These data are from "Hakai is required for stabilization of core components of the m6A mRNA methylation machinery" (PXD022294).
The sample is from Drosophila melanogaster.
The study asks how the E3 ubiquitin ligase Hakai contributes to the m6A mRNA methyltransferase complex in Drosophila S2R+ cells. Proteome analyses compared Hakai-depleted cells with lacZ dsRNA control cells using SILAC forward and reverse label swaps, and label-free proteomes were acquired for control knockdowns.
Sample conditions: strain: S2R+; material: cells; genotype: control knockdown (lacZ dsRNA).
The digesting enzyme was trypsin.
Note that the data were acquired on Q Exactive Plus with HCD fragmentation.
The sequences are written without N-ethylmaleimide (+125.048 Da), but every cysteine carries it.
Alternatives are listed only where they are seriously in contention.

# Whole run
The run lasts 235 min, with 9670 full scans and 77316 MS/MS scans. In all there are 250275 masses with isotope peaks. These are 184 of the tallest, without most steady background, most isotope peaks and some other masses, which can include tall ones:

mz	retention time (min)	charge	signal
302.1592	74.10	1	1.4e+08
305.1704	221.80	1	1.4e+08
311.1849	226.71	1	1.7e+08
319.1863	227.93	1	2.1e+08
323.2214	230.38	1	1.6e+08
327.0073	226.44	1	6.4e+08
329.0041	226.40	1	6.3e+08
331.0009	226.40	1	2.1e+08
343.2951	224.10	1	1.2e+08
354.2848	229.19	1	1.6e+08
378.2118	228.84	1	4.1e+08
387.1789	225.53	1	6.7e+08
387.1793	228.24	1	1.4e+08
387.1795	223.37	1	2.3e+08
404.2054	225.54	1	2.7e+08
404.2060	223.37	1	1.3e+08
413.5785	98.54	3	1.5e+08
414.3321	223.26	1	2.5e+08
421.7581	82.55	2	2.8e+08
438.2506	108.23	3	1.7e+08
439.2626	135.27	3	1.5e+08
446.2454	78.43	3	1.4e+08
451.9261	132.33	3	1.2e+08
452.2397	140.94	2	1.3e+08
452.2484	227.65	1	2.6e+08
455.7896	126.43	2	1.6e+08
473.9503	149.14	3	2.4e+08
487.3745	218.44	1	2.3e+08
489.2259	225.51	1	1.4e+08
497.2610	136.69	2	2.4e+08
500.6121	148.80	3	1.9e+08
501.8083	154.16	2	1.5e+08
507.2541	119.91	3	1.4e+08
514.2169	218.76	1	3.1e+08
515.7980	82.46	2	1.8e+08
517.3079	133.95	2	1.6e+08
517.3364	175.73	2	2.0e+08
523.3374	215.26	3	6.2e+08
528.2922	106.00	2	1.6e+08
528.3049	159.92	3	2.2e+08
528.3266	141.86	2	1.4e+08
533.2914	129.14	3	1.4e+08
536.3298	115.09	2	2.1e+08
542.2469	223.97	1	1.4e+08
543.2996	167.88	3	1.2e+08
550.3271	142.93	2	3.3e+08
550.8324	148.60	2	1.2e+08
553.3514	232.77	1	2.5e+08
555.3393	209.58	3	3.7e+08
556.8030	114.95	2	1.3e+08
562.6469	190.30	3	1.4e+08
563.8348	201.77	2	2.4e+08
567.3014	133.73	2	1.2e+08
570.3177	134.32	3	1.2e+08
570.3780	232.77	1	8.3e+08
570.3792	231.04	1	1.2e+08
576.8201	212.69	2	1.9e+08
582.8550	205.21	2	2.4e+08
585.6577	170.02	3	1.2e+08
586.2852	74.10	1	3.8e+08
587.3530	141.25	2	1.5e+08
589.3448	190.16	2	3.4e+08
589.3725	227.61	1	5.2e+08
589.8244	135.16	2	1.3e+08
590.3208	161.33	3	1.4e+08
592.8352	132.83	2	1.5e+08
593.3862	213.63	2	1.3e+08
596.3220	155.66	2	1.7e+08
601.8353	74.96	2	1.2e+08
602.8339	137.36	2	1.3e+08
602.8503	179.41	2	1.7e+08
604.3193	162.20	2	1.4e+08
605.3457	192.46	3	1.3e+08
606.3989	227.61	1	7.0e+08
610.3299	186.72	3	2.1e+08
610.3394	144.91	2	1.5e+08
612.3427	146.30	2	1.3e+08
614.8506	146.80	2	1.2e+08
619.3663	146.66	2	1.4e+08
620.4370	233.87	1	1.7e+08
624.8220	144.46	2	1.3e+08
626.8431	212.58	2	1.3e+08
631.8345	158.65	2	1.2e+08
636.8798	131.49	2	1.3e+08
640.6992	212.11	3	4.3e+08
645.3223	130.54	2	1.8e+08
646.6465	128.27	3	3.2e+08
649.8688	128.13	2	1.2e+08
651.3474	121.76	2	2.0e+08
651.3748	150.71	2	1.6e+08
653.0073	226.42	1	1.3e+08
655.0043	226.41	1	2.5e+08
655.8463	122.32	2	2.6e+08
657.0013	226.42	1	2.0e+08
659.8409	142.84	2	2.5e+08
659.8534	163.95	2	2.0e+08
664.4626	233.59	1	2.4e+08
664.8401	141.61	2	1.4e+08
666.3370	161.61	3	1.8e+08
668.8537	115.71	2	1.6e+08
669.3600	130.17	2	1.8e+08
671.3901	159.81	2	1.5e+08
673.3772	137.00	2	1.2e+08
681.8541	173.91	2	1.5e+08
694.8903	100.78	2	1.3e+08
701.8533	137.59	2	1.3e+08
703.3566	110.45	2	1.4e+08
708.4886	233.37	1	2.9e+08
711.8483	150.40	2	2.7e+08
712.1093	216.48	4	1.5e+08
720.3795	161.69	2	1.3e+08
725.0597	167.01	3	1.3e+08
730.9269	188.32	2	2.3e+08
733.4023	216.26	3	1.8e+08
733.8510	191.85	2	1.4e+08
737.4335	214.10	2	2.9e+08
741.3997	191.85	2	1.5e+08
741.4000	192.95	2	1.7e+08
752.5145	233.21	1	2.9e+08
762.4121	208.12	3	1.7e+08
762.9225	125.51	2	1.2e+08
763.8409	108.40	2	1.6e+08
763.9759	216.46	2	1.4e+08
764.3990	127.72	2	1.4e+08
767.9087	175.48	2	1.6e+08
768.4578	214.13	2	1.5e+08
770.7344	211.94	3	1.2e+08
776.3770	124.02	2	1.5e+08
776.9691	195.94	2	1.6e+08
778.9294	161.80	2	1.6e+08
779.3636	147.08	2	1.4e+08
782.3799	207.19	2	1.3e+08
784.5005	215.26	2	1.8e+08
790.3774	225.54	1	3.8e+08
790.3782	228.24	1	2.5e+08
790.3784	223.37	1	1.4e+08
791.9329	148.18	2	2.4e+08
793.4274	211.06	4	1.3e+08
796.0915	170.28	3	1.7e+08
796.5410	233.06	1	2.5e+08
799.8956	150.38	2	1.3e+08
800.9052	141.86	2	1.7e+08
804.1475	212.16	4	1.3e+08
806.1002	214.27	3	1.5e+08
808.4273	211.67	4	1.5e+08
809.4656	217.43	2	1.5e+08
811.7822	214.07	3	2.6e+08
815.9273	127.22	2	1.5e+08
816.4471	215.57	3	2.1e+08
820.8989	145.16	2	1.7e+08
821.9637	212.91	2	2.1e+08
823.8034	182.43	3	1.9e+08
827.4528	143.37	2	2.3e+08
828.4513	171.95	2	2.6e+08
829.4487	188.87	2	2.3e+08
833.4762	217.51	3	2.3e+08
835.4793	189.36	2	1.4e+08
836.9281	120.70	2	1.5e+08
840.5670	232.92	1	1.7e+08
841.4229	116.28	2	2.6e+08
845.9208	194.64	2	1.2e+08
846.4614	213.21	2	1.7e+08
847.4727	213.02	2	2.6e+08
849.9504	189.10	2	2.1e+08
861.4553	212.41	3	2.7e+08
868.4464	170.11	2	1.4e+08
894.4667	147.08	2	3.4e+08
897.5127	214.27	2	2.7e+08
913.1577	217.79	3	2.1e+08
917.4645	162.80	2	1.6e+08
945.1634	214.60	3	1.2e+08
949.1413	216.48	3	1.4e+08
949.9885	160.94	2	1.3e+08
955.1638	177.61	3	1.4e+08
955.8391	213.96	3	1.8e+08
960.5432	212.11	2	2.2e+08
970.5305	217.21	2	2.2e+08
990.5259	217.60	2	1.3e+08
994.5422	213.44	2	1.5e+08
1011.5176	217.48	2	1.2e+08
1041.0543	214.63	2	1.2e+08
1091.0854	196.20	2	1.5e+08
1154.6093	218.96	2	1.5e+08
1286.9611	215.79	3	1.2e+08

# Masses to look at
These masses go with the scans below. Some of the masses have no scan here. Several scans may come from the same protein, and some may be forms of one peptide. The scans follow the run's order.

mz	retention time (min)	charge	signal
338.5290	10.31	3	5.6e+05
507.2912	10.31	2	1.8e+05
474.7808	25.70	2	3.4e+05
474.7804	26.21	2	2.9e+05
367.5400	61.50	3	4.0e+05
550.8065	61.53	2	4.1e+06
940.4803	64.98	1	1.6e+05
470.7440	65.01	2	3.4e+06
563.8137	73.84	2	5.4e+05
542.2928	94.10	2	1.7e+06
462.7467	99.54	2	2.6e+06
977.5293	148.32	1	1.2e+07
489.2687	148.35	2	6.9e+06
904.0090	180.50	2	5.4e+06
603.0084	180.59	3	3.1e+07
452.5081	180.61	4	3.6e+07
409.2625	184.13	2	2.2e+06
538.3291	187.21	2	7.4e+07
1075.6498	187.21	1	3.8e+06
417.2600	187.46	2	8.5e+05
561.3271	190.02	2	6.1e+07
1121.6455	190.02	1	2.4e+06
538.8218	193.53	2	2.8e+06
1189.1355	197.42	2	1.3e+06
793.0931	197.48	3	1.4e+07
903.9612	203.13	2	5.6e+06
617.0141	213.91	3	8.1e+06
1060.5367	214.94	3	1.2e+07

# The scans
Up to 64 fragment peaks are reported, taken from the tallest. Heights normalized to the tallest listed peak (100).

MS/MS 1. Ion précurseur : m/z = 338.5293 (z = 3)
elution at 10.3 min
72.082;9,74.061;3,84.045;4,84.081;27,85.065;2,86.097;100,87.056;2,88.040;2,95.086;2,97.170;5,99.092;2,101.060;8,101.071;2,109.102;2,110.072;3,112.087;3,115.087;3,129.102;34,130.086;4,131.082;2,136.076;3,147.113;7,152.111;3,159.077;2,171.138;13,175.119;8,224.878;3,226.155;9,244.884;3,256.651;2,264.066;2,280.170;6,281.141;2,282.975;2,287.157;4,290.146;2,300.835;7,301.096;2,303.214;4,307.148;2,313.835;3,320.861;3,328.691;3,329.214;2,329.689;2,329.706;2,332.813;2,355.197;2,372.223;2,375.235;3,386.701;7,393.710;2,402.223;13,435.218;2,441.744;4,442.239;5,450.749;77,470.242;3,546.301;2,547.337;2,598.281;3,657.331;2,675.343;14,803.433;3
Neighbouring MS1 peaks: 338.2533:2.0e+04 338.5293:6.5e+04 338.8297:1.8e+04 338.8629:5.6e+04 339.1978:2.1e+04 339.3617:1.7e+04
Hits: {"IPKEQDRK": "99%"}
From: Exportin-2 (Cse1, Q9XZU1)
Labelled peaks:
m/z 147.113: y1
m/z 74.061: y1^2
m/z 303.214: y2
m/z 152.111: y2^2
m/z 546.301: y4
m/z 675.343: y5
m/z 803.433: y6
m/z 402.223: y6^2
m/z 450.749: y7^2
m/z 300.835: y7^3
m/z 129.102: y1-18
m/z 130.086: y1-17
m/z 657.331: y5-18
m/z 393.710: y6-17^2
m/z 441.744: y7-18^2
m/z 442.239: y7-17^2
m/z 226.155: int PK
m/z 355.197: int PKE
m/z 598.281: int PKEQD
m/z 84.045: immonium E-18
m/z 84.081: immonium K-17
m/z 86.097: immonium L/I
m/z 88.040: immonium D
m/z 101.071: immonium Q
m/z 112.087: immonium R-17

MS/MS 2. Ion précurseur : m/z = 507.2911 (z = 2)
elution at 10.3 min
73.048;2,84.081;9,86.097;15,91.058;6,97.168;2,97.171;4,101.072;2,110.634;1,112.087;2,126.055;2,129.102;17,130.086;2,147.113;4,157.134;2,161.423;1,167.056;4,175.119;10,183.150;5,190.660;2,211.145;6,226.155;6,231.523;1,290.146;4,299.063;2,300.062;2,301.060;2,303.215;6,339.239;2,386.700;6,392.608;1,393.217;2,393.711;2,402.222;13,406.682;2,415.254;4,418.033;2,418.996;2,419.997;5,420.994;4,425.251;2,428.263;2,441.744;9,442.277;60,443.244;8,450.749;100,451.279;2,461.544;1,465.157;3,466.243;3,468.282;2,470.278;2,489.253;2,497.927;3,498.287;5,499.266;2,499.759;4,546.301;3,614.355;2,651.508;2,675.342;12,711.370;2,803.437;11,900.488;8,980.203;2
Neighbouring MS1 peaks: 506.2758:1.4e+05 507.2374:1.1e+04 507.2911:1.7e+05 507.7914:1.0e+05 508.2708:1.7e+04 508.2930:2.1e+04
The same neutral mass as scan 1, in a different charge state and at about the same time. Shared peaks include that scan's y1, y2, y4, y5, y6, y6^2 and y7^2.
Hits: {"IPKEQDRK": "99%"}
From: Exportin-2 (Cse1, Q9XZU1)
Labelled peaks:
m/z 147.113: y1
m/z 303.215: y2
m/z 546.301: y4
m/z 675.342: y5
m/z 803.437: y6
m/z 402.222: y6^2
m/z 900.488: y7
m/z 450.749: y7^2
m/z 211.145: b2
m/z 339.239: b3
m/z 468.282: b4
m/z 711.370: b6
m/z 129.102: y1-18
m/z 130.086: y1-17
m/z 393.217: y6-18^2
m/z 393.711: y6-17^2
m/z 441.744: y7-18^2
m/z 183.150: a2
m/z 498.287: p-18^2
m/z 226.155: int PK
m/z 84.081: immonium K-17
m/z 86.097: immonium L/I
m/z 101.072: immonium Q
m/z 112.087: immonium R-17

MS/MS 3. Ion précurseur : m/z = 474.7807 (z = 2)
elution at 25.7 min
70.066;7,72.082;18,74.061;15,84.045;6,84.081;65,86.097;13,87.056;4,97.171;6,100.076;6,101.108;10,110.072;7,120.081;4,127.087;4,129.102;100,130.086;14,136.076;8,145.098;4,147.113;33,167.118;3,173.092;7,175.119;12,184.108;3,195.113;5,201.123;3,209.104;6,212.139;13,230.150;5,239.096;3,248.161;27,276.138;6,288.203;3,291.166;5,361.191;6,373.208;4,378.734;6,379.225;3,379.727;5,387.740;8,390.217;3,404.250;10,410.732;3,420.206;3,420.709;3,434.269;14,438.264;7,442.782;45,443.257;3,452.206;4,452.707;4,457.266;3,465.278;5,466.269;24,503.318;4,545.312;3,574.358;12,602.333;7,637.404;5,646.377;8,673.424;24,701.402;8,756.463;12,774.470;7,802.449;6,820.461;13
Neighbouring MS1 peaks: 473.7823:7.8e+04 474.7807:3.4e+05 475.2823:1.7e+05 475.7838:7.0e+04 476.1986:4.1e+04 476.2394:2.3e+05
Hits: {"KM(ox)VAVGVTK": "99%"}
From: Exportin-2 (Cse1, Q9XZU1)
Labelled peaks:
m/z 147.113: y1
m/z 248.161: y2
m/z 404.250: y4
m/z 503.318: y5
m/z 574.358: y6
m/z 673.424: y7
m/z 820.461: y8
m/z 410.732: y8^2
m/z 276.138: b2
m/z 545.312: b5
m/z 602.333: b6
m/z 701.402: b7
m/z 802.449: b8
m/z 129.102: y1-18
m/z 130.086: y1-17
m/z 230.150: y2-18
m/z 756.463: y8-64
m/z 378.734: y8-64^2
m/z 212.139: b2-64
m/z 637.404: b7-64
m/z 101.108: a1
m/z 442.782: p-64^2
m/z 466.269: p-17^2
m/z 72.082: immonium V
m/z 74.061: immonium T
m/z 84.081: immonium K-17

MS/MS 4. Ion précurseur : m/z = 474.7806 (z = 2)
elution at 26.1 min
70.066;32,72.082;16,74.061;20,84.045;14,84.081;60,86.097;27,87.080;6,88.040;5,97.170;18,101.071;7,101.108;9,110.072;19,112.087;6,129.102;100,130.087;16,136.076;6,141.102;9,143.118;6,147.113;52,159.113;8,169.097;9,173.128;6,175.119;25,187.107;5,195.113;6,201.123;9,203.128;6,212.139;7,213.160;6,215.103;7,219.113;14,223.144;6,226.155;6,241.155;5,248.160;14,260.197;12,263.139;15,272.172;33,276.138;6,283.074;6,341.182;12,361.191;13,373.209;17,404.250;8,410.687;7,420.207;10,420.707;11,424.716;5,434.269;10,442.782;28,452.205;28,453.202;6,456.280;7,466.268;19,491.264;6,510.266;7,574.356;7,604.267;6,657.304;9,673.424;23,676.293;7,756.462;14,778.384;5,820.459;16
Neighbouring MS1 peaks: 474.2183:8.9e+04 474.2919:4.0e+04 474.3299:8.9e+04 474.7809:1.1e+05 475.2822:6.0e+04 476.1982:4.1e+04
The same precursor as scan 3 and at about the same time. Recurring here: scan 3's b2, y1, y2, y4, y6, y7 and y8.
Hits: {"KM(ox)VAVGVTK": "99%"}
From: Exportin-2 (Cse1, Q9XZU1)
Labelled peaks:
m/z 147.113: y1
m/z 248.160: y2
m/z 404.250: y4
m/z 574.356: y6
m/z 673.424: y7
m/z 820.459: y8
m/z 276.138: b2
m/z 129.102: y1-18
m/z 130.087: y1-17
m/z 756.462: y8-64
m/z 212.139: b2-64
m/z 101.108: a1
m/z 442.782: p-64^2
m/z 466.268: p-17^2
m/z 72.082: immonium V
m/z 74.061: immonium T
m/z 84.081: immonium K-17

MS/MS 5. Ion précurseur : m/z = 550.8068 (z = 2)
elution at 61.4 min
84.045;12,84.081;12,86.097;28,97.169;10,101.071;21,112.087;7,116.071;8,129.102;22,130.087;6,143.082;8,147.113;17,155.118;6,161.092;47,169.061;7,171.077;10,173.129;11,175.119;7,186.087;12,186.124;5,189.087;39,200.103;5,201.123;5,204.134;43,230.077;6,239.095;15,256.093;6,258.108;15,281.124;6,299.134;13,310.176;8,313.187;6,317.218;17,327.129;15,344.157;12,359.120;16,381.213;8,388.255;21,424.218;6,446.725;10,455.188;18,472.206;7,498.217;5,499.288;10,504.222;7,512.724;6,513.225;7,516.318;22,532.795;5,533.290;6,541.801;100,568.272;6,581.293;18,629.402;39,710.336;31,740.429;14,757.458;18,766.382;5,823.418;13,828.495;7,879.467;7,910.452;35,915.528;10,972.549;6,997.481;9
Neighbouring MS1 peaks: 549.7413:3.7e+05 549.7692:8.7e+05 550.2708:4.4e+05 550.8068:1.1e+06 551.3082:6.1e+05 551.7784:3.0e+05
Hits: {"QGSAQIQALGK": "99%"}
From: Exportin-2 (Cse1, Q9XZU1)
Labelled peaks:
m/z 147.113: y1
m/z 204.134: y2
m/z 317.218: y3
m/z 388.255: y4
m/z 516.318: y5
m/z 629.402: y6
m/z 757.458: y7
m/z 828.495: y8
m/z 915.528: y9
m/z 972.549: y10
m/z 186.087: b2
m/z 344.157: b4
m/z 129.102: y1-18
m/z 130.087: y1-17
m/z 186.124: y2-18
m/z 499.288: y5-17
m/z 740.429: y7-17
m/z 169.061: b2-17
m/z 256.093: b3-17
m/z 327.129: b4-17
m/z 455.188: b5-17
m/z 568.272: b6-17
m/z 766.382: b8-18
m/z 879.467: b9-18
m/z 101.071: a1
m/z 541.801: p-18^2
m/z 200.103: int AQ
m/z 313.187: int AQI
m/z 84.045: immonium Q-17
m/z 84.081: immonium K-17
m/z 86.097: immonium L/I
Probable second peptide in the scan: TSSLEAEAYK (2+, m/z 549.77): b2 189.087, y2 310.176, y3 381.213, y5 581.293, y6 710.336, y7 823.418, y8 910.452, y9 997.481

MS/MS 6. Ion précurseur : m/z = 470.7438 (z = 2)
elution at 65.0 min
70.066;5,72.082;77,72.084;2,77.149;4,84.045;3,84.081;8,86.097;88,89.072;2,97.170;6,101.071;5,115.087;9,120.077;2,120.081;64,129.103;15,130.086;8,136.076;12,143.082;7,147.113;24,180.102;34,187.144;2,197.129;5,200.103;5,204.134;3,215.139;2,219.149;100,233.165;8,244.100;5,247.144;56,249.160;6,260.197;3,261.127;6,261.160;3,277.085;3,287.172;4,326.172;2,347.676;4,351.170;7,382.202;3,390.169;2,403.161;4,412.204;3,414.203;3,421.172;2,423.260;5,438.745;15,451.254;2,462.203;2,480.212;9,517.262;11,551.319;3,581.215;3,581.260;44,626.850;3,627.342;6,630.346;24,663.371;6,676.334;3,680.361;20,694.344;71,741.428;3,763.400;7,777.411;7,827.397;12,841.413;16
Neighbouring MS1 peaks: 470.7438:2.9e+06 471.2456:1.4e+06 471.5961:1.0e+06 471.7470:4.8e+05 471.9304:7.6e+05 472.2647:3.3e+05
Hits: {"VFITEM(ox)GK": "99%"}
From: Exportin-2 (Cse1, Q9XZU1)
Labelled peaks:
m/z 147.113: y1
m/z 204.134: y2
m/z 351.170: y3
m/z 480.212: y4
m/z 581.260: y5
m/z 694.344: y6
m/z 347.676: y6^2
m/z 841.413: y7
m/z 247.144: b2
m/z 129.103: y1-18
m/z 130.086: y1-17
m/z 287.172: y3-64
m/z 462.203: y4-18
m/z 517.262: y5-64
m/z 630.346: y6-64
m/z 676.334: y6-18
m/z 777.411: y7-64
m/z 412.204: y7-18^2
m/z 219.149: a2
m/z 438.745: p-64^2
m/z 187.144: int IT-28
m/z 197.129: int IT-18
m/z 215.139: int IT
m/z 233.165: int FI-28
m/z 261.160: int FI
m/z 277.085: int EM(ox)
m/z 72.082: immonium V
m/z 84.045: immonium E-18
m/z 84.081: immonium K-17
m/z 86.097: immonium L/I
m/z 120.081: immonium F

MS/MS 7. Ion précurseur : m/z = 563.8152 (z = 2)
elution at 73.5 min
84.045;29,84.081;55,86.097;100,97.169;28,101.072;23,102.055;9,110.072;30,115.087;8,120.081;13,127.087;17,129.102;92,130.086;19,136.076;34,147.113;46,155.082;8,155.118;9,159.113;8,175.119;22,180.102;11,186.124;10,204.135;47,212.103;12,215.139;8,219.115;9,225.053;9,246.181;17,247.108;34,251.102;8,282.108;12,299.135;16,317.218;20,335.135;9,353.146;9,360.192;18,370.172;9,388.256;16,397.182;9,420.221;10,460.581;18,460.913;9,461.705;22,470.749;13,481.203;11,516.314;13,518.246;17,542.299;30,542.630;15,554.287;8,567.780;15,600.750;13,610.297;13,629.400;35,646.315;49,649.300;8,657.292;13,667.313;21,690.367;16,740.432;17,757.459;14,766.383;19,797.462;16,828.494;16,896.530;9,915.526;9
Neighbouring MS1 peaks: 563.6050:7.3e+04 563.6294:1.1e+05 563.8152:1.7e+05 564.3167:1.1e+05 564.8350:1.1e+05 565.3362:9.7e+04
Compared with scan 5, the neutral mass is about 26.02 Da heavier. The peaks in common include that scan's y2, y3, y4, y5, y6, y7, y8 and y9. Shifted by that mass: that scan's b2 to 212.103, b4 to 370.172.
Hits: {"(+26)-QGSAQIQALGK": "90%"}
From: Exportin-2 (Cse1, Q9XZU1)
Labelled peaks:
m/z 147.113: y1
m/z 204.135: y2
m/z 317.218: y3
m/z 388.256: y4
m/z 516.314: y5
m/z 629.400: y6
m/z 757.459: y7
m/z 828.494: y8
m/z 915.526: y9
m/z 155.082: b1
m/z 212.103: b2
m/z 299.135: b3
m/z 370.172: b4
m/z 129.102: y1-18
m/z 130.086: y1-17
m/z 186.124: y2-18
m/z 740.432: y7-17
m/z 282.108: b3-17
m/z 353.146: b4-17
m/z 481.203: b5-17
m/z 127.087: a1
m/z 84.045: immonium Q-17
m/z 84.081: immonium K-17
m/z 86.097: immonium L/I
m/z 101.072: immonium Q

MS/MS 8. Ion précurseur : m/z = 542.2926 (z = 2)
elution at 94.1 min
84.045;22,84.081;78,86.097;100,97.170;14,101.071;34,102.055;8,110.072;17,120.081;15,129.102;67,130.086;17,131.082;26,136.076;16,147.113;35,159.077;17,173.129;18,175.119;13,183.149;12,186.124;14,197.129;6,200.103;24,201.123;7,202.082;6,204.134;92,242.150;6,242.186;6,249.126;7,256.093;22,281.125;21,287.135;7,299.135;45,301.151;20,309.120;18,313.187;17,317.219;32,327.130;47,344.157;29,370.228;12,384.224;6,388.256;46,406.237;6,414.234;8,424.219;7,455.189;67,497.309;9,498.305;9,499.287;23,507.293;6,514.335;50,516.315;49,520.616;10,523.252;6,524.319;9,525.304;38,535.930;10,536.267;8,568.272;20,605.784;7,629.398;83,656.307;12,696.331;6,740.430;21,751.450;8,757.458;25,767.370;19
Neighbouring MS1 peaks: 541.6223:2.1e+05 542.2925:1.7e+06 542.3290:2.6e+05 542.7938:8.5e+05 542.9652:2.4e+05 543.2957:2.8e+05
Relative to scan 5, the neutral mass is about 17.03 Da lighter. Recurring here: scan 5's y1, y2, y3, y4, y5, y6 and y7. Shifted by that mass: scan 5's b4 to 327.130.
Hits: {"(pyro)-QGSAQIQALGK": "99%"}
From: Exportin-2 (Cse1, Q9XZU1)
Labelled peaks:
m/z 147.113: y1
m/z 204.134: y2
m/z 317.219: y3
m/z 388.256: y4
m/z 516.315: y5
m/z 629.398: y6
m/z 757.458: y7
m/z 256.093: b3
m/z 327.130: b4
m/z 455.189: b5
m/z 568.272: b6
m/z 696.331: b7
m/z 767.370: b8
m/z 129.102: y1-18
m/z 130.086: y1-17
m/z 186.124: y2-18
m/z 499.287: y5-17
m/z 740.430: y7-17
m/z 406.237: y8-17^2
m/z 309.120: b4-18
m/z 84.045: a1
m/z 299.135: a4
m/z 131.082: int SA-28
m/z 159.077: int SA
m/z 200.103: int AQ
m/z 242.150: int QI
m/z 287.135: int SAQ
m/z 313.187: int AQI
m/z 344.157: int GSAQ
m/z 84.081: immonium K-17
m/z 86.097: immonium L/I
m/z 101.071: immonium Q

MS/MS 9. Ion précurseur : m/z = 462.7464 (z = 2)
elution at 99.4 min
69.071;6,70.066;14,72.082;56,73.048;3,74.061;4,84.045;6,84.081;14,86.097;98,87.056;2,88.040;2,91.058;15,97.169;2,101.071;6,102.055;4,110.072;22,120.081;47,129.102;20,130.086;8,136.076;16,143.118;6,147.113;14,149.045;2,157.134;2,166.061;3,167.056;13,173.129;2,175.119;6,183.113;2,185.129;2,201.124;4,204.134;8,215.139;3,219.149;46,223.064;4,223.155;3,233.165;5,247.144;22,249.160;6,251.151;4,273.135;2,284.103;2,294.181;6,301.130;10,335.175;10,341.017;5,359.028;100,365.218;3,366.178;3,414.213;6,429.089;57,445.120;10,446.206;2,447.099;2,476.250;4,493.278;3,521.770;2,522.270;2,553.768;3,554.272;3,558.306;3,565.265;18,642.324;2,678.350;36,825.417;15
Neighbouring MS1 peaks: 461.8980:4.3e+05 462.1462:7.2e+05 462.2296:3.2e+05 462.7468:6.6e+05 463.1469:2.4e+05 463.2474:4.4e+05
Relative to scan 6, this peptide measures about 15.99 Da lighter. Shared peaks include that scan's b2, y1 and y2. Moved by the same mass: scan 6's y3 to 335.175, y5 to 565.265, y6 to 678.350, y7 to 825.417.
Hits: {"VFITEMGK": "99%"}
From: Exportin-2 (Cse1, Q9XZU1)
Labelled peaks:
m/z 147.113: y1
m/z 204.134: y2
m/z 335.175: y3
m/z 565.265: y5
m/z 678.350: y6
m/z 825.417: y7
m/z 247.144: b2
m/z 129.102: y1-18
m/z 130.086: y1-17
m/z 446.206: y4-18
m/z 219.149: a2
m/z 215.139: int IT
m/z 72.082: immonium V
m/z 74.061: immonium T
m/z 84.045: immonium E-18
m/z 84.081: immonium K-17
m/z 86.097: immonium L/I
m/z 102.055: immonium E
m/z 120.081: immonium F

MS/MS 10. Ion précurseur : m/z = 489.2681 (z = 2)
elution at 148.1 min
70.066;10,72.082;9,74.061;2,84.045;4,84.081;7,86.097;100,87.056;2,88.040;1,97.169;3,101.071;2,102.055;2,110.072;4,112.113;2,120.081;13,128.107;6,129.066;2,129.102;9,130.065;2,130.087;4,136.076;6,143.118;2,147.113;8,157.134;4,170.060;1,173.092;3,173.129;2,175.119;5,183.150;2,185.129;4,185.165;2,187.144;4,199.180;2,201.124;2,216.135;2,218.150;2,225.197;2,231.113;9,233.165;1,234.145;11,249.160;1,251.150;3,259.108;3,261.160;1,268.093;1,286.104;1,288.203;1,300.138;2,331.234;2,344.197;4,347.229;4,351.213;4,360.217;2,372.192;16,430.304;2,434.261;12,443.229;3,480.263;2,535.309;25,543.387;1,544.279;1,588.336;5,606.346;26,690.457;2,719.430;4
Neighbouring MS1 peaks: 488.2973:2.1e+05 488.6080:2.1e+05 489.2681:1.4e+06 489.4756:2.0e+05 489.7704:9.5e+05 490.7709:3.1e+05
Hits: {"(pyro)-QFLATSLSK": "99%"}
From: Exportin-2 (Cse1, Q9XZU1)
Labelled peaks:
m/z 147.113: y1
m/z 234.145: y2
m/z 347.229: y3
m/z 434.261: y4
m/z 535.309: y5
m/z 606.346: y6
m/z 719.430: y7
m/z 360.217: y7^2
m/z 259.108: b2
m/z 372.192: b3
m/z 443.229: b4
m/z 544.279: b5
m/z 129.102: y1-18
m/z 130.087: y1-17
m/z 216.135: y2-18
m/z 588.336: y6-18
m/z 351.213: y7-18^2
m/z 84.045: a1
m/z 231.113: a2
m/z 344.197: a3
m/z 480.263: p-18^2
m/z 157.134: int LA-28
m/z 173.092: int AT
m/z 173.129: int SL-28
m/z 185.129: int LA
m/z 201.124: int SL
m/z 233.165: int FL-28
m/z 261.160: int FL
m/z 74.061: immonium T
m/z 84.081: immonium K-17
m/z 86.097: immonium L/I
m/z 101.071: immonium Q
m/z 120.081: immonium F

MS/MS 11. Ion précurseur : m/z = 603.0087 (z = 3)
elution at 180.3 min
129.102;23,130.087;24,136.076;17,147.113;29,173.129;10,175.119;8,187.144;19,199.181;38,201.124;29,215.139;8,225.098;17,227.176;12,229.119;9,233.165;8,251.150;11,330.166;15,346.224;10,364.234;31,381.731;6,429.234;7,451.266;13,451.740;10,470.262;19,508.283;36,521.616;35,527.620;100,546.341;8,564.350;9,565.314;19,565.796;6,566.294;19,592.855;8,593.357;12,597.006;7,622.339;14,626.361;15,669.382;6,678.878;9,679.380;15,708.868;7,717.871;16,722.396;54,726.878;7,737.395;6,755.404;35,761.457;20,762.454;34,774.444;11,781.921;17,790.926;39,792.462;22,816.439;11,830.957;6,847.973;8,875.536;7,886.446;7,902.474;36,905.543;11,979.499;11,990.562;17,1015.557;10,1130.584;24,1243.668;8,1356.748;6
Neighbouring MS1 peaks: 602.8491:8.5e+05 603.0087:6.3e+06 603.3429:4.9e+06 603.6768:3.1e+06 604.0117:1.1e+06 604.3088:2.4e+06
Hits: {"LLHSLIDLFERPPEK": "99%"}
From: Exportin-2 (Cse1, Q9XZU1)
Labelled peaks:
m/z 147.113: y1
m/z 470.262: y4
m/z 626.361: y5
m/z 755.404: y6
m/z 902.474: y7
m/z 451.740: y7^2
m/z 1015.557: y8
m/z 508.283: y8^2
m/z 1130.584: y9
m/z 565.796: y9^2
m/z 1243.668: y10
m/z 622.339: y10^2
m/z 1356.748: y11
m/z 678.878: y11^2
m/z 722.396: y12^2
m/z 790.926: y13^2
m/z 527.620: y13^3
m/z 565.314: y14^3
m/z 227.176: b2
m/z 364.234: b3
m/z 451.266: b4
m/z 564.350: b5
m/z 792.462: b7
m/z 905.543: b8
m/z 669.382: b11^2
m/z 830.957: b14^2
m/z 129.102: y1-18
m/z 130.087: y1-17
m/z 737.395: y6-18
m/z 781.921: y13-18^2
m/z 346.224: b3-18
m/z 546.341: b5-18
m/z 774.444: b7-18
m/z 199.181: a2
m/z 597.006: p-18^3
m/z 173.129: int SL-28
m/z 201.124: int SL
m/z 225.098: int HS
m/z 229.119: int ID
m/z 251.150: int LH
m/z 429.234: int SLID
m/z 679.380: y11^2+i
Probable second peptide in the scan: TLDLPIYLTR (2+, m/z 602.85): y1 175.119, b2 215.139, b3 330.166, y6 762.454, y7 875.536, y8 990.562

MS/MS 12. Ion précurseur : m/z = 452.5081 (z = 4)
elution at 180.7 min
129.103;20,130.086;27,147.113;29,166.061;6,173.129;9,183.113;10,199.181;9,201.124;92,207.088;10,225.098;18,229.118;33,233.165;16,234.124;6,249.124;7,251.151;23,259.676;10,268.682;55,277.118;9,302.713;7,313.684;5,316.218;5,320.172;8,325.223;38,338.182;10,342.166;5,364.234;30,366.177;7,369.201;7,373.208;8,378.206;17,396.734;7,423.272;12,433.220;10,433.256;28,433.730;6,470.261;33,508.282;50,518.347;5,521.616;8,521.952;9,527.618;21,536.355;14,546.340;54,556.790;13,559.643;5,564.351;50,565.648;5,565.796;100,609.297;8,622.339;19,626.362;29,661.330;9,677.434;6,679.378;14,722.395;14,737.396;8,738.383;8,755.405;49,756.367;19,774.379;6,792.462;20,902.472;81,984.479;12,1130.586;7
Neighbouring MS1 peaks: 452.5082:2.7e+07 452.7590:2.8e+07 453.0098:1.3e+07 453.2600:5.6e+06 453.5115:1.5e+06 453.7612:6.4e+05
Same neutral mass as scan 11, in a different charge state and at about the same time. Shared peaks include scan 11's y6, y7, y8^2, y9, y9^2, y10^2, y12^2 and y13^3.
Hits: {"LLHSLIDLFERPPEK": "99%"}
From: Exportin-2 (Cse1, Q9XZU1)
Labelled peaks:
m/z 147.113: y1
m/z 373.208: y3
m/z 470.261: y4
m/z 626.362: y5
m/z 313.684: y5^2
m/z 755.405: y6
m/z 378.206: y6^2
m/z 902.472: y7
m/z 508.282: y8^2
m/z 1130.586: y9
m/z 565.796: y9^2
m/z 622.339: y10^2
m/z 722.395: y12^2
m/z 527.618: y13^3
m/z 364.234: b3
m/z 564.351: b5
m/z 677.434: b6
m/z 792.462: b7
m/z 396.734: b7^2
m/z 129.103: y1-18
m/z 130.086: y1-17
m/z 737.396: y6-18
m/z 738.383: y6-17
m/z 369.201: y6-18^2
m/z 556.790: y9-18^2
m/z 433.256: b4-18
m/z 546.340: b5-18
m/z 199.181: a2
m/z 536.355: a5
m/z 173.129: int SL-28
m/z 183.113: int SL-18
m/z 201.124: int SL
m/z 207.088: int HS-18
m/z 225.098: int HS
m/z 229.118: int ID
m/z 249.124: int FE-28
m/z 251.151: int LH
m/z 277.118: int FE
m/z 320.172: int LHS-18
m/z 338.182: int LHS
m/z 433.220: int FER

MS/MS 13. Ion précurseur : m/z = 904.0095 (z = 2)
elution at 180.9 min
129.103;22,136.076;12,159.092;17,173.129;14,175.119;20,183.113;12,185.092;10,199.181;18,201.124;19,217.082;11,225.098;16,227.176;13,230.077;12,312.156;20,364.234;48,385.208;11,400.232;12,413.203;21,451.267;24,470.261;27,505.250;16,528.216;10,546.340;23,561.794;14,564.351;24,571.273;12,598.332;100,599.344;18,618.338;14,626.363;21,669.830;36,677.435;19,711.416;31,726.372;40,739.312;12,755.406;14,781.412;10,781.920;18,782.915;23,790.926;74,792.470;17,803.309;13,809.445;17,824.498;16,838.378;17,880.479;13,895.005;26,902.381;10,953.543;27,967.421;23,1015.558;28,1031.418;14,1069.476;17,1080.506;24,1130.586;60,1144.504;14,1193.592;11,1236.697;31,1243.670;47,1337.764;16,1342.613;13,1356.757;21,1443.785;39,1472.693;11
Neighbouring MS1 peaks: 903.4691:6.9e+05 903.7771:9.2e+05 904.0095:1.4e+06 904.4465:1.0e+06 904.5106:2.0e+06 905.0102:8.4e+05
Same neutral mass as scan 11, at another charge. Recurring here: scan 11's y4, y5, y6, y8, y9, y10, y11 and y13^2.
Hits: {"LLHSLIDLFERPPEK": "99%"}
From: Exportin-2 (Cse1, Q9XZU1)
Labelled peaks:
m/z 470.261: y4
m/z 626.363: y5
m/z 755.406: y6
m/z 1015.558: y8
m/z 1130.586: y9
m/z 1243.670: y10
m/z 1356.757: y11
m/z 1443.785: y12
m/z 790.926: y13^2
m/z 227.176: b2
m/z 364.234: b3
m/z 451.267: b4
m/z 564.351: b5
m/z 677.435: b6
m/z 792.470: b7
m/z 1337.764: b11
m/z 129.103: y1-18
m/z 781.920: y13-18^2
m/z 546.340: b5-18
m/z 199.181: a2
m/z 895.005: p-18^2
m/z 173.129: int SL-28
m/z 183.113: int SL-18
m/z 201.124: int SL
m/z 225.098: int HS

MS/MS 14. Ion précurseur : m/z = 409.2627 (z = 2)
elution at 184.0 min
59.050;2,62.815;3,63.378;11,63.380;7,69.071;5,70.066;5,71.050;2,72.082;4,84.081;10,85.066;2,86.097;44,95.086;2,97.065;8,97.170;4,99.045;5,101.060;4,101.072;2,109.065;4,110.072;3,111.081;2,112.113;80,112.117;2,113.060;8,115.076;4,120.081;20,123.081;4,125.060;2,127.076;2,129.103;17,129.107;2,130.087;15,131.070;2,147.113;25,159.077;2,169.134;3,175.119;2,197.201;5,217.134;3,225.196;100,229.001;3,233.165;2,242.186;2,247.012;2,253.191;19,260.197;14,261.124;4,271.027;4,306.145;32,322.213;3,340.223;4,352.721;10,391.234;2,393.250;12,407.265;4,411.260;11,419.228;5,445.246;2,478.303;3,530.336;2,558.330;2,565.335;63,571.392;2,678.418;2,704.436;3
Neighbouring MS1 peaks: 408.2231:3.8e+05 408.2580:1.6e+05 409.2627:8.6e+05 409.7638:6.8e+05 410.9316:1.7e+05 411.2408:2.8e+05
Hits: {"(+26)-LISAFIK": "85%"}
From: Exportin-2 (Cse1, Q9XZU1)
Labelled peaks:
m/z 147.113: y1
m/z 260.197: y2
m/z 407.265: y3
m/z 478.303: y4
m/z 565.335: y5
m/z 678.418: y6
m/z 253.191: b2
m/z 340.223: b3
m/z 411.260: b4
m/z 558.330: b5
m/z 129.103: y1-18
m/z 130.087: y1-17
m/z 242.186: y2-18
m/z 322.213: b3-18
m/z 393.250: b4-18
m/z 112.113: a1
m/z 225.196: a2
m/z 530.336: a5
m/z 159.077: int SA
m/z 306.145: int SAF
m/z 419.228: int ISAF
m/z 84.081: immonium K-17
m/z 86.097: immonium L/I
m/z 120.081: immonium F

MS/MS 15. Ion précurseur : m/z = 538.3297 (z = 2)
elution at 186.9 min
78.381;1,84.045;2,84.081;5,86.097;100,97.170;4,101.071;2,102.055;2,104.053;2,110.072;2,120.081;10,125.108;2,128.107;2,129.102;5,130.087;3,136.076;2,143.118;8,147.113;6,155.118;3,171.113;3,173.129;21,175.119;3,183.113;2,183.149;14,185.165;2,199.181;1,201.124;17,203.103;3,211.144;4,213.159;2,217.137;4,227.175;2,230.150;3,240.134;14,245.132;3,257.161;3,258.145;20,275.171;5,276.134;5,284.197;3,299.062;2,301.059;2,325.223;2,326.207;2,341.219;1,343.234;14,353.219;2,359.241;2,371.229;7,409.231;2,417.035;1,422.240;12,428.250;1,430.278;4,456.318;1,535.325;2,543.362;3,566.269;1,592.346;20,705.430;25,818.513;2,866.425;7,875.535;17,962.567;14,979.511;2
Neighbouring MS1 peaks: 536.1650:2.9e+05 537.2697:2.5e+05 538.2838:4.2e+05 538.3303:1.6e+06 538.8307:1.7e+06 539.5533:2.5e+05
Hits: {"LSGILGIFQK": "99%"}
From: Exportin-2 (Cse1, Q9XZU1)
Labelled peaks:
m/z 147.113: y1
m/z 275.171: y2
m/z 422.240: y3
m/z 535.325: y4
m/z 592.346: y5
m/z 705.430: y6
m/z 353.219: y6^2
m/z 818.513: y7
m/z 875.535: y8
m/z 962.567: y9
m/z 201.124: b2
m/z 258.145: b3
m/z 371.229: b4
m/z 129.102: y1-18
m/z 130.087: y1-17
m/z 257.161: y2-18
m/z 183.113: b2-18
m/z 240.134: b3-18
m/z 173.129: a2
m/z 230.150: a3
m/z 343.234: a4
m/z 143.118: int GI-28
m/z 171.113: int GI
m/z 199.181: int IL-28
m/z 227.175: int IL
m/z 276.134: int FQ
m/z 284.197: int GIL
m/z 341.219: int GILG
m/z 84.045: immonium Q-17
m/z 84.081: immonium K-17
m/z 86.097: immonium L/I
m/z 101.071: immonium Q
m/z 120.081: immonium F

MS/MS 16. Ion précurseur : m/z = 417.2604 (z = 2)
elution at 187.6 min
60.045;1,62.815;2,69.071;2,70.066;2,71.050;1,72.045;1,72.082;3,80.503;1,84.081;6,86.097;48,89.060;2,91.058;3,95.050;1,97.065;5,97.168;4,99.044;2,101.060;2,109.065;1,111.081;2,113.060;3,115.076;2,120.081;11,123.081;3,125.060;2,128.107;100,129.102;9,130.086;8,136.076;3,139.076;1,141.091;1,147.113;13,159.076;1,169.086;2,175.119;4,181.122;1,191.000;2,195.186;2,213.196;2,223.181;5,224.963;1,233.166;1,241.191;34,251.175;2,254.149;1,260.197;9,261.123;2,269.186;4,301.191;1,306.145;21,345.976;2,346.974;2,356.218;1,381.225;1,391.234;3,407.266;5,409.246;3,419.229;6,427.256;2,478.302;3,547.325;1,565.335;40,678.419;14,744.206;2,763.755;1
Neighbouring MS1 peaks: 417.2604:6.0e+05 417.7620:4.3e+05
Compared with scan 14, the neutral mass is about 16.00 Da heavier. Shared peaks include that scan's y1, y2, y3, y4, y5 and y6. Shifted by that mass: that scan's b2 to 269.186, b3 to 356.218, b4 to 427.256.
Hits: {"(ac)-LISAFIK": "85%"}
From: Exportin-2 (Cse1, Q9XZU1)
Labelled peaks:
m/z 147.113: y1
m/z 260.197: y2
m/z 407.266: y3
m/z 478.302: y4
m/z 565.335: y5
m/z 678.419: y6
m/z 269.186: b2
m/z 356.218: b3
m/z 427.256: b4
m/z 129.102: y1-18
m/z 130.086: y1-17
m/z 547.325: y5-18
m/z 251.175: b2-18
m/z 409.246: b4-18
m/z 128.107: a1
m/z 241.191: a2
m/z 159.076: int SA
m/z 306.145: int SAF
m/z 419.229: int ISAF
m/z 60.045: immonium S
m/z 84.081: immonium K-17
m/z 86.097: immonium L/I
m/z 120.081: immonium F

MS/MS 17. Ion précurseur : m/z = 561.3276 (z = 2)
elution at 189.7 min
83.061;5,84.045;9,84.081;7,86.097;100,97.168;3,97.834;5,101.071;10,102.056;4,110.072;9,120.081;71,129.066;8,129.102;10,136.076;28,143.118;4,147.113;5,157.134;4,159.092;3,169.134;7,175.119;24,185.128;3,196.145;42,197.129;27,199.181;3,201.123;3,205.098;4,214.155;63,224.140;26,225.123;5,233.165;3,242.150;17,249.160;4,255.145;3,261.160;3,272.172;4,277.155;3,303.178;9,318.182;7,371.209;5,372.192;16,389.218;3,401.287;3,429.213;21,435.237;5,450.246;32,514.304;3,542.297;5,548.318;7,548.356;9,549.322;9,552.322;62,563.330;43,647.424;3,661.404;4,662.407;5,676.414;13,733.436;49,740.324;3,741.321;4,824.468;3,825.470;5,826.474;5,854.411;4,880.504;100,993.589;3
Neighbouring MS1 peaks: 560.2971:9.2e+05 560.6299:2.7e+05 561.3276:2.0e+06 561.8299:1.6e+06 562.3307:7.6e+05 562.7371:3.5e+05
Hits: {"QIFGLLFQR": "99%"}
From: Exportin-2 (Cse1, Q9XZU1)
Labelled peaks:
m/z 175.119: y1
m/z 303.178: y2
m/z 450.246: y3
m/z 563.330: y4
m/z 676.414: y5
m/z 733.436: y6
m/z 880.504: y7
m/z 993.589: y8
m/z 242.150: b2
m/z 389.218: b3
m/z 224.140: b2-18
m/z 225.123: b2-17
m/z 371.209: b3-18
m/z 372.192: b3-17
m/z 429.213: b4-17
m/z 542.297: b5-17
m/z 101.071: a1
m/z 214.155: a2
m/z 552.322: p-18^2
m/z 205.098: int FG
m/z 233.165: int IF-28
m/z 261.160: int IF
m/z 318.182: int IFG
m/z 84.045: immonium Q-17
m/z 86.097: immonium L/I
m/z 120.081: immonium F

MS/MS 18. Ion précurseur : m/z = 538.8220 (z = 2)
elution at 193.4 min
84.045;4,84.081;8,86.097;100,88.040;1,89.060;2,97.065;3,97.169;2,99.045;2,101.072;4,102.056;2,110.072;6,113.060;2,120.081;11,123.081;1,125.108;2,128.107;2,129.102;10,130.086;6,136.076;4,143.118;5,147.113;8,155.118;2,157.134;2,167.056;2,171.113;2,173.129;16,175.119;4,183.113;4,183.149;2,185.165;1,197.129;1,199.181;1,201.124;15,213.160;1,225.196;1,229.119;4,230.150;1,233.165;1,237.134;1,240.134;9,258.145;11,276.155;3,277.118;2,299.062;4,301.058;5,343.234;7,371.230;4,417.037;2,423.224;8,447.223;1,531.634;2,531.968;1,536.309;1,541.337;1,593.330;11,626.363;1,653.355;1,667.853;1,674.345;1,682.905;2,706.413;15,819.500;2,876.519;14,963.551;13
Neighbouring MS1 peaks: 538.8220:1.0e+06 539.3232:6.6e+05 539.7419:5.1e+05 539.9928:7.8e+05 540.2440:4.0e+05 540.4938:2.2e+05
Relative to scan 15, the neutral mass is about 0.98 Da heavier. The peaks in common include scan 15's b2, b3, b4 and y1. Shifted by that mass: scan 15's y2 to 276.155, y3 to 423.224, y4 to 536.309, y5 to 593.330, y6 to 706.413.
Hits: {"LSGILGIFQ(deam)K": "99%"}
From: Exportin-2 (Cse1, Q9XZU1)
Labelled peaks:
m/z 147.113: y1
m/z 276.155: y2
m/z 423.224: y3
m/z 536.309: y4
m/z 593.330: y5
m/z 706.413: y6
m/z 819.500: y7
m/z 876.519: y8
m/z 963.551: y9
m/z 201.124: b2
m/z 258.145: b3
m/z 371.230: b4
m/z 541.337: b6
m/z 129.102: y1-18
m/z 130.086: y1-17
m/z 183.113: b2-18
m/z 240.134: b3-18
m/z 173.129: a2
m/z 230.150: a3
m/z 343.234: a4
m/z 143.118: int GI-28
m/z 171.113: int GI
m/z 277.118: int FQ(deam)
m/z 447.223: int GIFQ(deam)
m/z 84.081: immonium K-17
m/z 86.097: immonium L/I
m/z 120.081: immonium F

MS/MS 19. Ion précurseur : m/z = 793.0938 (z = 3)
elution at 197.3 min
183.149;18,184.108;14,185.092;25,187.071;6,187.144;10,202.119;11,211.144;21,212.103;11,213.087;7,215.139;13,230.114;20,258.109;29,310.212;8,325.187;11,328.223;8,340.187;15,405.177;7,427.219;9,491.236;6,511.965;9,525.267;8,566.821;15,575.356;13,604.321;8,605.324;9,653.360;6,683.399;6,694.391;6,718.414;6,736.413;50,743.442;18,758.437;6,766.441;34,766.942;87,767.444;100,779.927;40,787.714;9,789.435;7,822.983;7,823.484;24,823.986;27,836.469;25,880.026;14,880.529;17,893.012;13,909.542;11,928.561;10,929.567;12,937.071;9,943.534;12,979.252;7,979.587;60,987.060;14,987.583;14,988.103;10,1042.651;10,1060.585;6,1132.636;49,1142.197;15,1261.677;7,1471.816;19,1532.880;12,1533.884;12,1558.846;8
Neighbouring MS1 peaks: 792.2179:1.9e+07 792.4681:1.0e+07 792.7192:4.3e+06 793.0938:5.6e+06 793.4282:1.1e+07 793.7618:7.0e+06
Hits: {"AGEFSTLLSPLEPEYKQVLQK": "90%"}
From: Exportin-2 (Cse1, Q9XZU1)
Labelled peaks:
m/z 1132.636: y9
m/z 566.821: y9^2
m/z 1261.677: y10
m/z 1471.816: y12
m/z 736.413: y12^2
m/z 1558.846: y13
m/z 779.927: y13^2
m/z 836.469: y14^2
m/z 893.012: y15^2
m/z 943.534: y16^2
m/z 987.060: y17^2
m/z 1060.585: y18^2
m/z 258.109: b3
m/z 405.177: b4
m/z 230.114: a3
m/z 310.212: int TLL-18
m/z 328.223: int TLL
m/z 340.187: int PLE
m/z 427.219: int SPLE

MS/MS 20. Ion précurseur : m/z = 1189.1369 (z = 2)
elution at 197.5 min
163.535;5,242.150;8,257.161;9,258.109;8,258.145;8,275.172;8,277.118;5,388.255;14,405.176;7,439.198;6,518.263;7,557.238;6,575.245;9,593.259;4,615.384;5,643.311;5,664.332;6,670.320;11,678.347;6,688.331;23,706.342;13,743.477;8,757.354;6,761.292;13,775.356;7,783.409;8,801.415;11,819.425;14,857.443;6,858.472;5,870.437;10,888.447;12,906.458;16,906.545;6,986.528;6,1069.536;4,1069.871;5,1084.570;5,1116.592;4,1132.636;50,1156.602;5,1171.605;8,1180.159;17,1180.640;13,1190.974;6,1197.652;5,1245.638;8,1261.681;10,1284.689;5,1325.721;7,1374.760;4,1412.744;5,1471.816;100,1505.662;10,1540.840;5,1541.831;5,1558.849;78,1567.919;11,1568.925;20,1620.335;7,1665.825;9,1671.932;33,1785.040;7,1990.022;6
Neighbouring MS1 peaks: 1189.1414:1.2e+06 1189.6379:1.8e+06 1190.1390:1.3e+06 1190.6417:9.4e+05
Same neutral mass as scan 19, at another charge and at about the same time. Shared peaks include scan 19's b3, b4, y9, y10, y12 and y13.
Hits: {"AGEFSTLLSPLEPEYKQVLQK": "99%"}
From: Exportin-2 (Cse1, Q9XZU1)
Labelled peaks:
m/z 275.172: y2
m/z 388.255: y3
m/z 615.384: y5
m/z 743.477: y6
m/z 906.545: y7
m/z 1132.636: y9
m/z 1261.681: y10
m/z 1374.760: y11
m/z 1471.816: y12
m/z 1558.849: y13
m/z 1671.932: y14
m/z 258.109: b3
m/z 405.176: b4
m/z 593.259: b6
m/z 706.342: b7
m/z 819.425: b8
m/z 906.458: b9
m/z 1116.592: b11
m/z 1245.638: b12
m/z 1990.022: b18
m/z 257.161: y2-18
m/z 258.145: y2-17
m/z 1540.840: y13-18
m/z 1541.831: y13-17
m/z 575.245: b6-18
m/z 688.331: b7-18
m/z 801.415: b8-18
m/z 888.447: b9-18
m/z 678.347: a7
m/z 242.150: int LQ
m/z 277.118: int EF
m/z 518.263: int PEYK

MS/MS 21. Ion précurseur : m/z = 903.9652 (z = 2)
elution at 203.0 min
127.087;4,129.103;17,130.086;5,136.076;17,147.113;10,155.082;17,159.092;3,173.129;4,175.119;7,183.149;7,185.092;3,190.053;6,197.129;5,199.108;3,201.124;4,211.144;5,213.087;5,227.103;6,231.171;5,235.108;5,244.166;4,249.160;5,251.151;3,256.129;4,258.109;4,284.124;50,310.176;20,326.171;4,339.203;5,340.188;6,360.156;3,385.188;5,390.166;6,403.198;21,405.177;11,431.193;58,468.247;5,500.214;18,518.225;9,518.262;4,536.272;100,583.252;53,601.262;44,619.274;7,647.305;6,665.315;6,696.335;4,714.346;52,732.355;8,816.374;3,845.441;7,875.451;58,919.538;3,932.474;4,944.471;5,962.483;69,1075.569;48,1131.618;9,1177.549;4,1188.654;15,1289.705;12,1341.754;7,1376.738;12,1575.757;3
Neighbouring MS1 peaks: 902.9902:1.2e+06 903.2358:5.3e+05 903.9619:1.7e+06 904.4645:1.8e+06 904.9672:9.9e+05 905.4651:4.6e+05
Hits: {"(+26)-AGEFSTLLSPLEPEYK": "90%"}
From: Exportin-2 (Cse1, Q9XZU1)
Labelled peaks:
m/z 147.113: y1
m/z 310.176: y2
m/z 536.272: y4
m/z 665.315: y5
m/z 875.451: y7
m/z 962.483: y8
m/z 1075.569: y9
m/z 1188.654: y10
m/z 1289.705: y11
m/z 1376.738: y12
m/z 155.082: b2
m/z 284.124: b3
m/z 431.193: b4
m/z 518.225: b5
m/z 619.274: b6
m/z 732.355: b7
m/z 845.441: b8
m/z 932.474: b9
m/z 129.103: y1-18
m/z 130.086: y1-17
m/z 518.262: y4-18
m/z 647.305: y5-18
m/z 944.471: y8-18
m/z 500.214: b5-18
m/z 601.262: b6-18
m/z 714.346: b7-18
m/z 127.087: a2
m/z 256.129: a3
m/z 403.198: a4
m/z 173.129: int LS-28
m/z 183.149: int PL-28
m/z 185.092: int SP
m/z 199.108: int EP-28
m/z 201.124: int LS
m/z 211.144: int PL
m/z 227.103: int EP
m/z 235.108: int FS
m/z 340.188: int PLE
m/z 390.166: int PEY
m/z 136.076: immonium Y

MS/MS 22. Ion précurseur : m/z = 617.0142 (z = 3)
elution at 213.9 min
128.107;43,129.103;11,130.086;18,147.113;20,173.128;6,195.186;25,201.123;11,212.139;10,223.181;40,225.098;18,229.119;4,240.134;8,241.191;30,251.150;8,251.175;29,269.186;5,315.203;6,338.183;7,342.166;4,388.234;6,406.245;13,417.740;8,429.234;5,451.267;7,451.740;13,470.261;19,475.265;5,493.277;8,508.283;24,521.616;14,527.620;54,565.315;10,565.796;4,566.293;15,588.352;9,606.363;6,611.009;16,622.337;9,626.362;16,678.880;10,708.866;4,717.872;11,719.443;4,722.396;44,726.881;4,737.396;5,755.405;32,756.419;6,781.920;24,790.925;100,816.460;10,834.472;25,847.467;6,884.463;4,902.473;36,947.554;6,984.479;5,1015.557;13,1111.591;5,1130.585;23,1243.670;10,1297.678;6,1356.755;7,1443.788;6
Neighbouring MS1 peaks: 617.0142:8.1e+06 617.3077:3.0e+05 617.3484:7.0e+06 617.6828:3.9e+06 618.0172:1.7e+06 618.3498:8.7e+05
Compared with scan 13, this peptide measures about 42.02 Da heavier. The peaks in common include that scan's y5, y6, y8, y9, y10, y11, y12 and y13^2. Shifted by that mass: scan 13's b2 to 269.186, b3 to 406.245, b4 to 493.277, b5 to 606.363, b6 to 719.443.
Hits: {"(ac)-LLHSLIDLFERPPEK": "75%"}
From: Exportin-2 (Cse1, Q9XZU1), if the peptide is right
Labelled peaks:
m/z 147.113: y1
m/z 470.261: y4
m/z 626.362: y5
m/z 755.405: y6
m/z 902.473: y7
m/z 451.740: y7^2
m/z 1015.557: y8
m/z 508.283: y8^2
m/z 1130.585: y9
m/z 565.796: y9^2
m/z 1243.670: y10
m/z 622.337: y10^2
m/z 1356.755: y11
m/z 678.880: y11^2
m/z 1443.788: y12
m/z 722.396: y12^2
m/z 790.925: y13^2
m/z 527.620: y13^3
m/z 847.467: y14^2
m/z 565.315: y14^3
m/z 269.186: b2
m/z 406.245: b3
m/z 493.277: b4
m/z 606.363: b5
m/z 719.443: b6
m/z 834.472: b7
m/z 417.740: b7^2
m/z 947.554: b8
m/z 129.103: y1-18
m/z 130.086: y1-17
m/z 737.396: y6-18
m/z 884.463: y7-18
m/z 781.920: y13-18^2
m/z 251.175: b2-18
m/z 388.234: b3-18
m/z 475.265: b4-18
m/z 588.352: b5-18
m/z 816.460: b7-18
m/z 128.107: a1
m/z 241.191: a2
m/z 611.009: p-18^3
m/z 173.128: int SL-28
m/z 201.123: int SL
m/z 225.098: int HS
m/z 229.119: int ID
m/z 251.150: int LH
m/z 338.183: int LHS
m/z 429.234: int SLID
m/z 451.267: int LHSL

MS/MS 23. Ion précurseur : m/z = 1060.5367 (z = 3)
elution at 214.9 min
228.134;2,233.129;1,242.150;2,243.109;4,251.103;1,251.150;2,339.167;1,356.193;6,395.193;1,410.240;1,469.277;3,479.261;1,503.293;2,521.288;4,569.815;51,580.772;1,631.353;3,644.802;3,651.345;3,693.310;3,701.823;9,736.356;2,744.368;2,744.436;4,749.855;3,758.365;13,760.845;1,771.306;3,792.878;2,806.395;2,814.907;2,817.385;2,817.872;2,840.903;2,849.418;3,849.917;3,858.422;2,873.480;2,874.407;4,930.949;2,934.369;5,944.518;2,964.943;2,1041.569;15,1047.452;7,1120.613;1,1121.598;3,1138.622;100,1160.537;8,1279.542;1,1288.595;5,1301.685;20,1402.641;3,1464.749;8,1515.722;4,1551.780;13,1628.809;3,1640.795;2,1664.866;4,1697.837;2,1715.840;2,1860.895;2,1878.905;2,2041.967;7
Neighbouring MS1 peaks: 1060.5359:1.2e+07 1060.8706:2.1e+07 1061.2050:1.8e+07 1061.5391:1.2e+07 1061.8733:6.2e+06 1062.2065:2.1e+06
Hits: {"ANDHEGFYLLQNLLSYYPPAEIQTNLR": "90%"}
From: Exportin-2 (Cse1, Q9XZU1)
Labelled peaks:
m/z 503.293: y4
m/z 631.353: y5
m/z 744.436: y6
m/z 873.480: y7
m/z 944.518: y8
m/z 1041.569: y9
m/z 521.288: y9^2
m/z 1138.622: y10
m/z 569.815: y10^2
m/z 1301.685: y11
m/z 651.345: y11^2
m/z 1464.749: y12
m/z 1551.780: y13
m/z 1664.866: y14
m/z 771.306: b7
m/z 934.369: b8
m/z 1047.452: b9
m/z 1160.537: b10
m/z 580.772: b10^2
m/z 1288.595: b11
m/z 644.802: b11^2
m/z 1402.641: b12
m/z 701.823: b12^2
m/z 1515.722: b13
m/z 758.365: b13^2
m/z 1628.809: b14
m/z 814.907: b14^2
m/z 1715.840: b15
m/z 858.422: b15^2
m/z 1878.905: b16
m/z 2041.967: b17
m/z 1120.613: y10-18
m/z 1121.598: y10-17
m/z 693.310: b12-17^2
m/z 749.855: b13-17^2
m/z 806.395: b14-17^2
m/z 1697.837: b15-18
m/z 849.418: b15-18^2
m/z 849.917: b15-17^2
m/z 1860.895: b16-18
m/z 930.949: b16-18^2
m/z 228.134: int NL
m/z 242.150: int LQ
m/z 243.109: int QN
m/z 251.103: int SY
m/z 356.193: int LQN
m/z 395.193: int PPAE
m/z 469.277: int LLQN

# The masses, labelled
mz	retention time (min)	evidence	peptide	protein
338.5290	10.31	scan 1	IPKEQDRK	Cse1
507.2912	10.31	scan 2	IPKEQDRK	Cse1
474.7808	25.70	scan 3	KM(ox)VAVGVTK	Cse1
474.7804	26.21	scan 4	KM(ox)VAVGVTK	Cse1
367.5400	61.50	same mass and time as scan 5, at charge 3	QGSAQIQALGK	Cse1
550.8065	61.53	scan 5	QGSAQIQALGK	Cse1
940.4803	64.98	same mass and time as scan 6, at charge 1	VFITEM(ox)GK	Cse1
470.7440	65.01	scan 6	VFITEM(ox)GK	Cse1
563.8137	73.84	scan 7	(+26)-QGSAQIQALGK	Cse1
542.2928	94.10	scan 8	(pyro)-QGSAQIQALGK	Cse1
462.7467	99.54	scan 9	VFITEMGK	Cse1
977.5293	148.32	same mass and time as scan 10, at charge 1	(pyro)-QFLATSLSK	Cse1
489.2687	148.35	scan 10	(pyro)-QFLATSLSK	Cse1
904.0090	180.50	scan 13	LLHSLIDLFERPPEK	Cse1
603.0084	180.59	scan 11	LLHSLIDLFERPPEK	Cse1
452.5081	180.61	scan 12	LLHSLIDLFERPPEK	Cse1
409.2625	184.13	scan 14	(+26)-LISAFIK	Cse1
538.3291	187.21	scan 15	LSGILGIFQK	Cse1
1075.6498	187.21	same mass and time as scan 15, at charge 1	LSGILGIFQK	Cse1
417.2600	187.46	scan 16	(ac)-LISAFIK	Cse1
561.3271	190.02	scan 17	QIFGLLFQR	Cse1
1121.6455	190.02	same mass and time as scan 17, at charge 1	QIFGLLFQR	Cse1
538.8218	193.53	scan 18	LSGILGIFQ(deam)K	Cse1
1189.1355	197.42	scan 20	AGEFSTLLSPLEPEYKQVLQK	Cse1
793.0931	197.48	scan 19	AGEFSTLLSPLEPEYKQVLQK	Cse1
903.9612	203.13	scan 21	(+26)-AGEFSTLLSPLEPEYK	Cse1
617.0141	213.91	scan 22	(ac)-LLHSLIDLFERPPEK (uncertain)	Cse1, if the peptide is right
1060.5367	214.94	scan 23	ANDHEGFYLLQNLLSYYPPAEIQTNLR	Cse1

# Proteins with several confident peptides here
- Scans 1, 2, 3, 4, 5, 6, 7, 8, 9, 10, 11, 12, 13, 14, 15, 16, 17, 18, 19, 20, 21 and 23: 12 peptides of Exportin-2 (Cse1, Q9XZU1). These scans cover residues 712-739, 745-780, 828-851, 871-885, 931-939 and 945-965 of its 975 residues. Scan 22 may belong here too.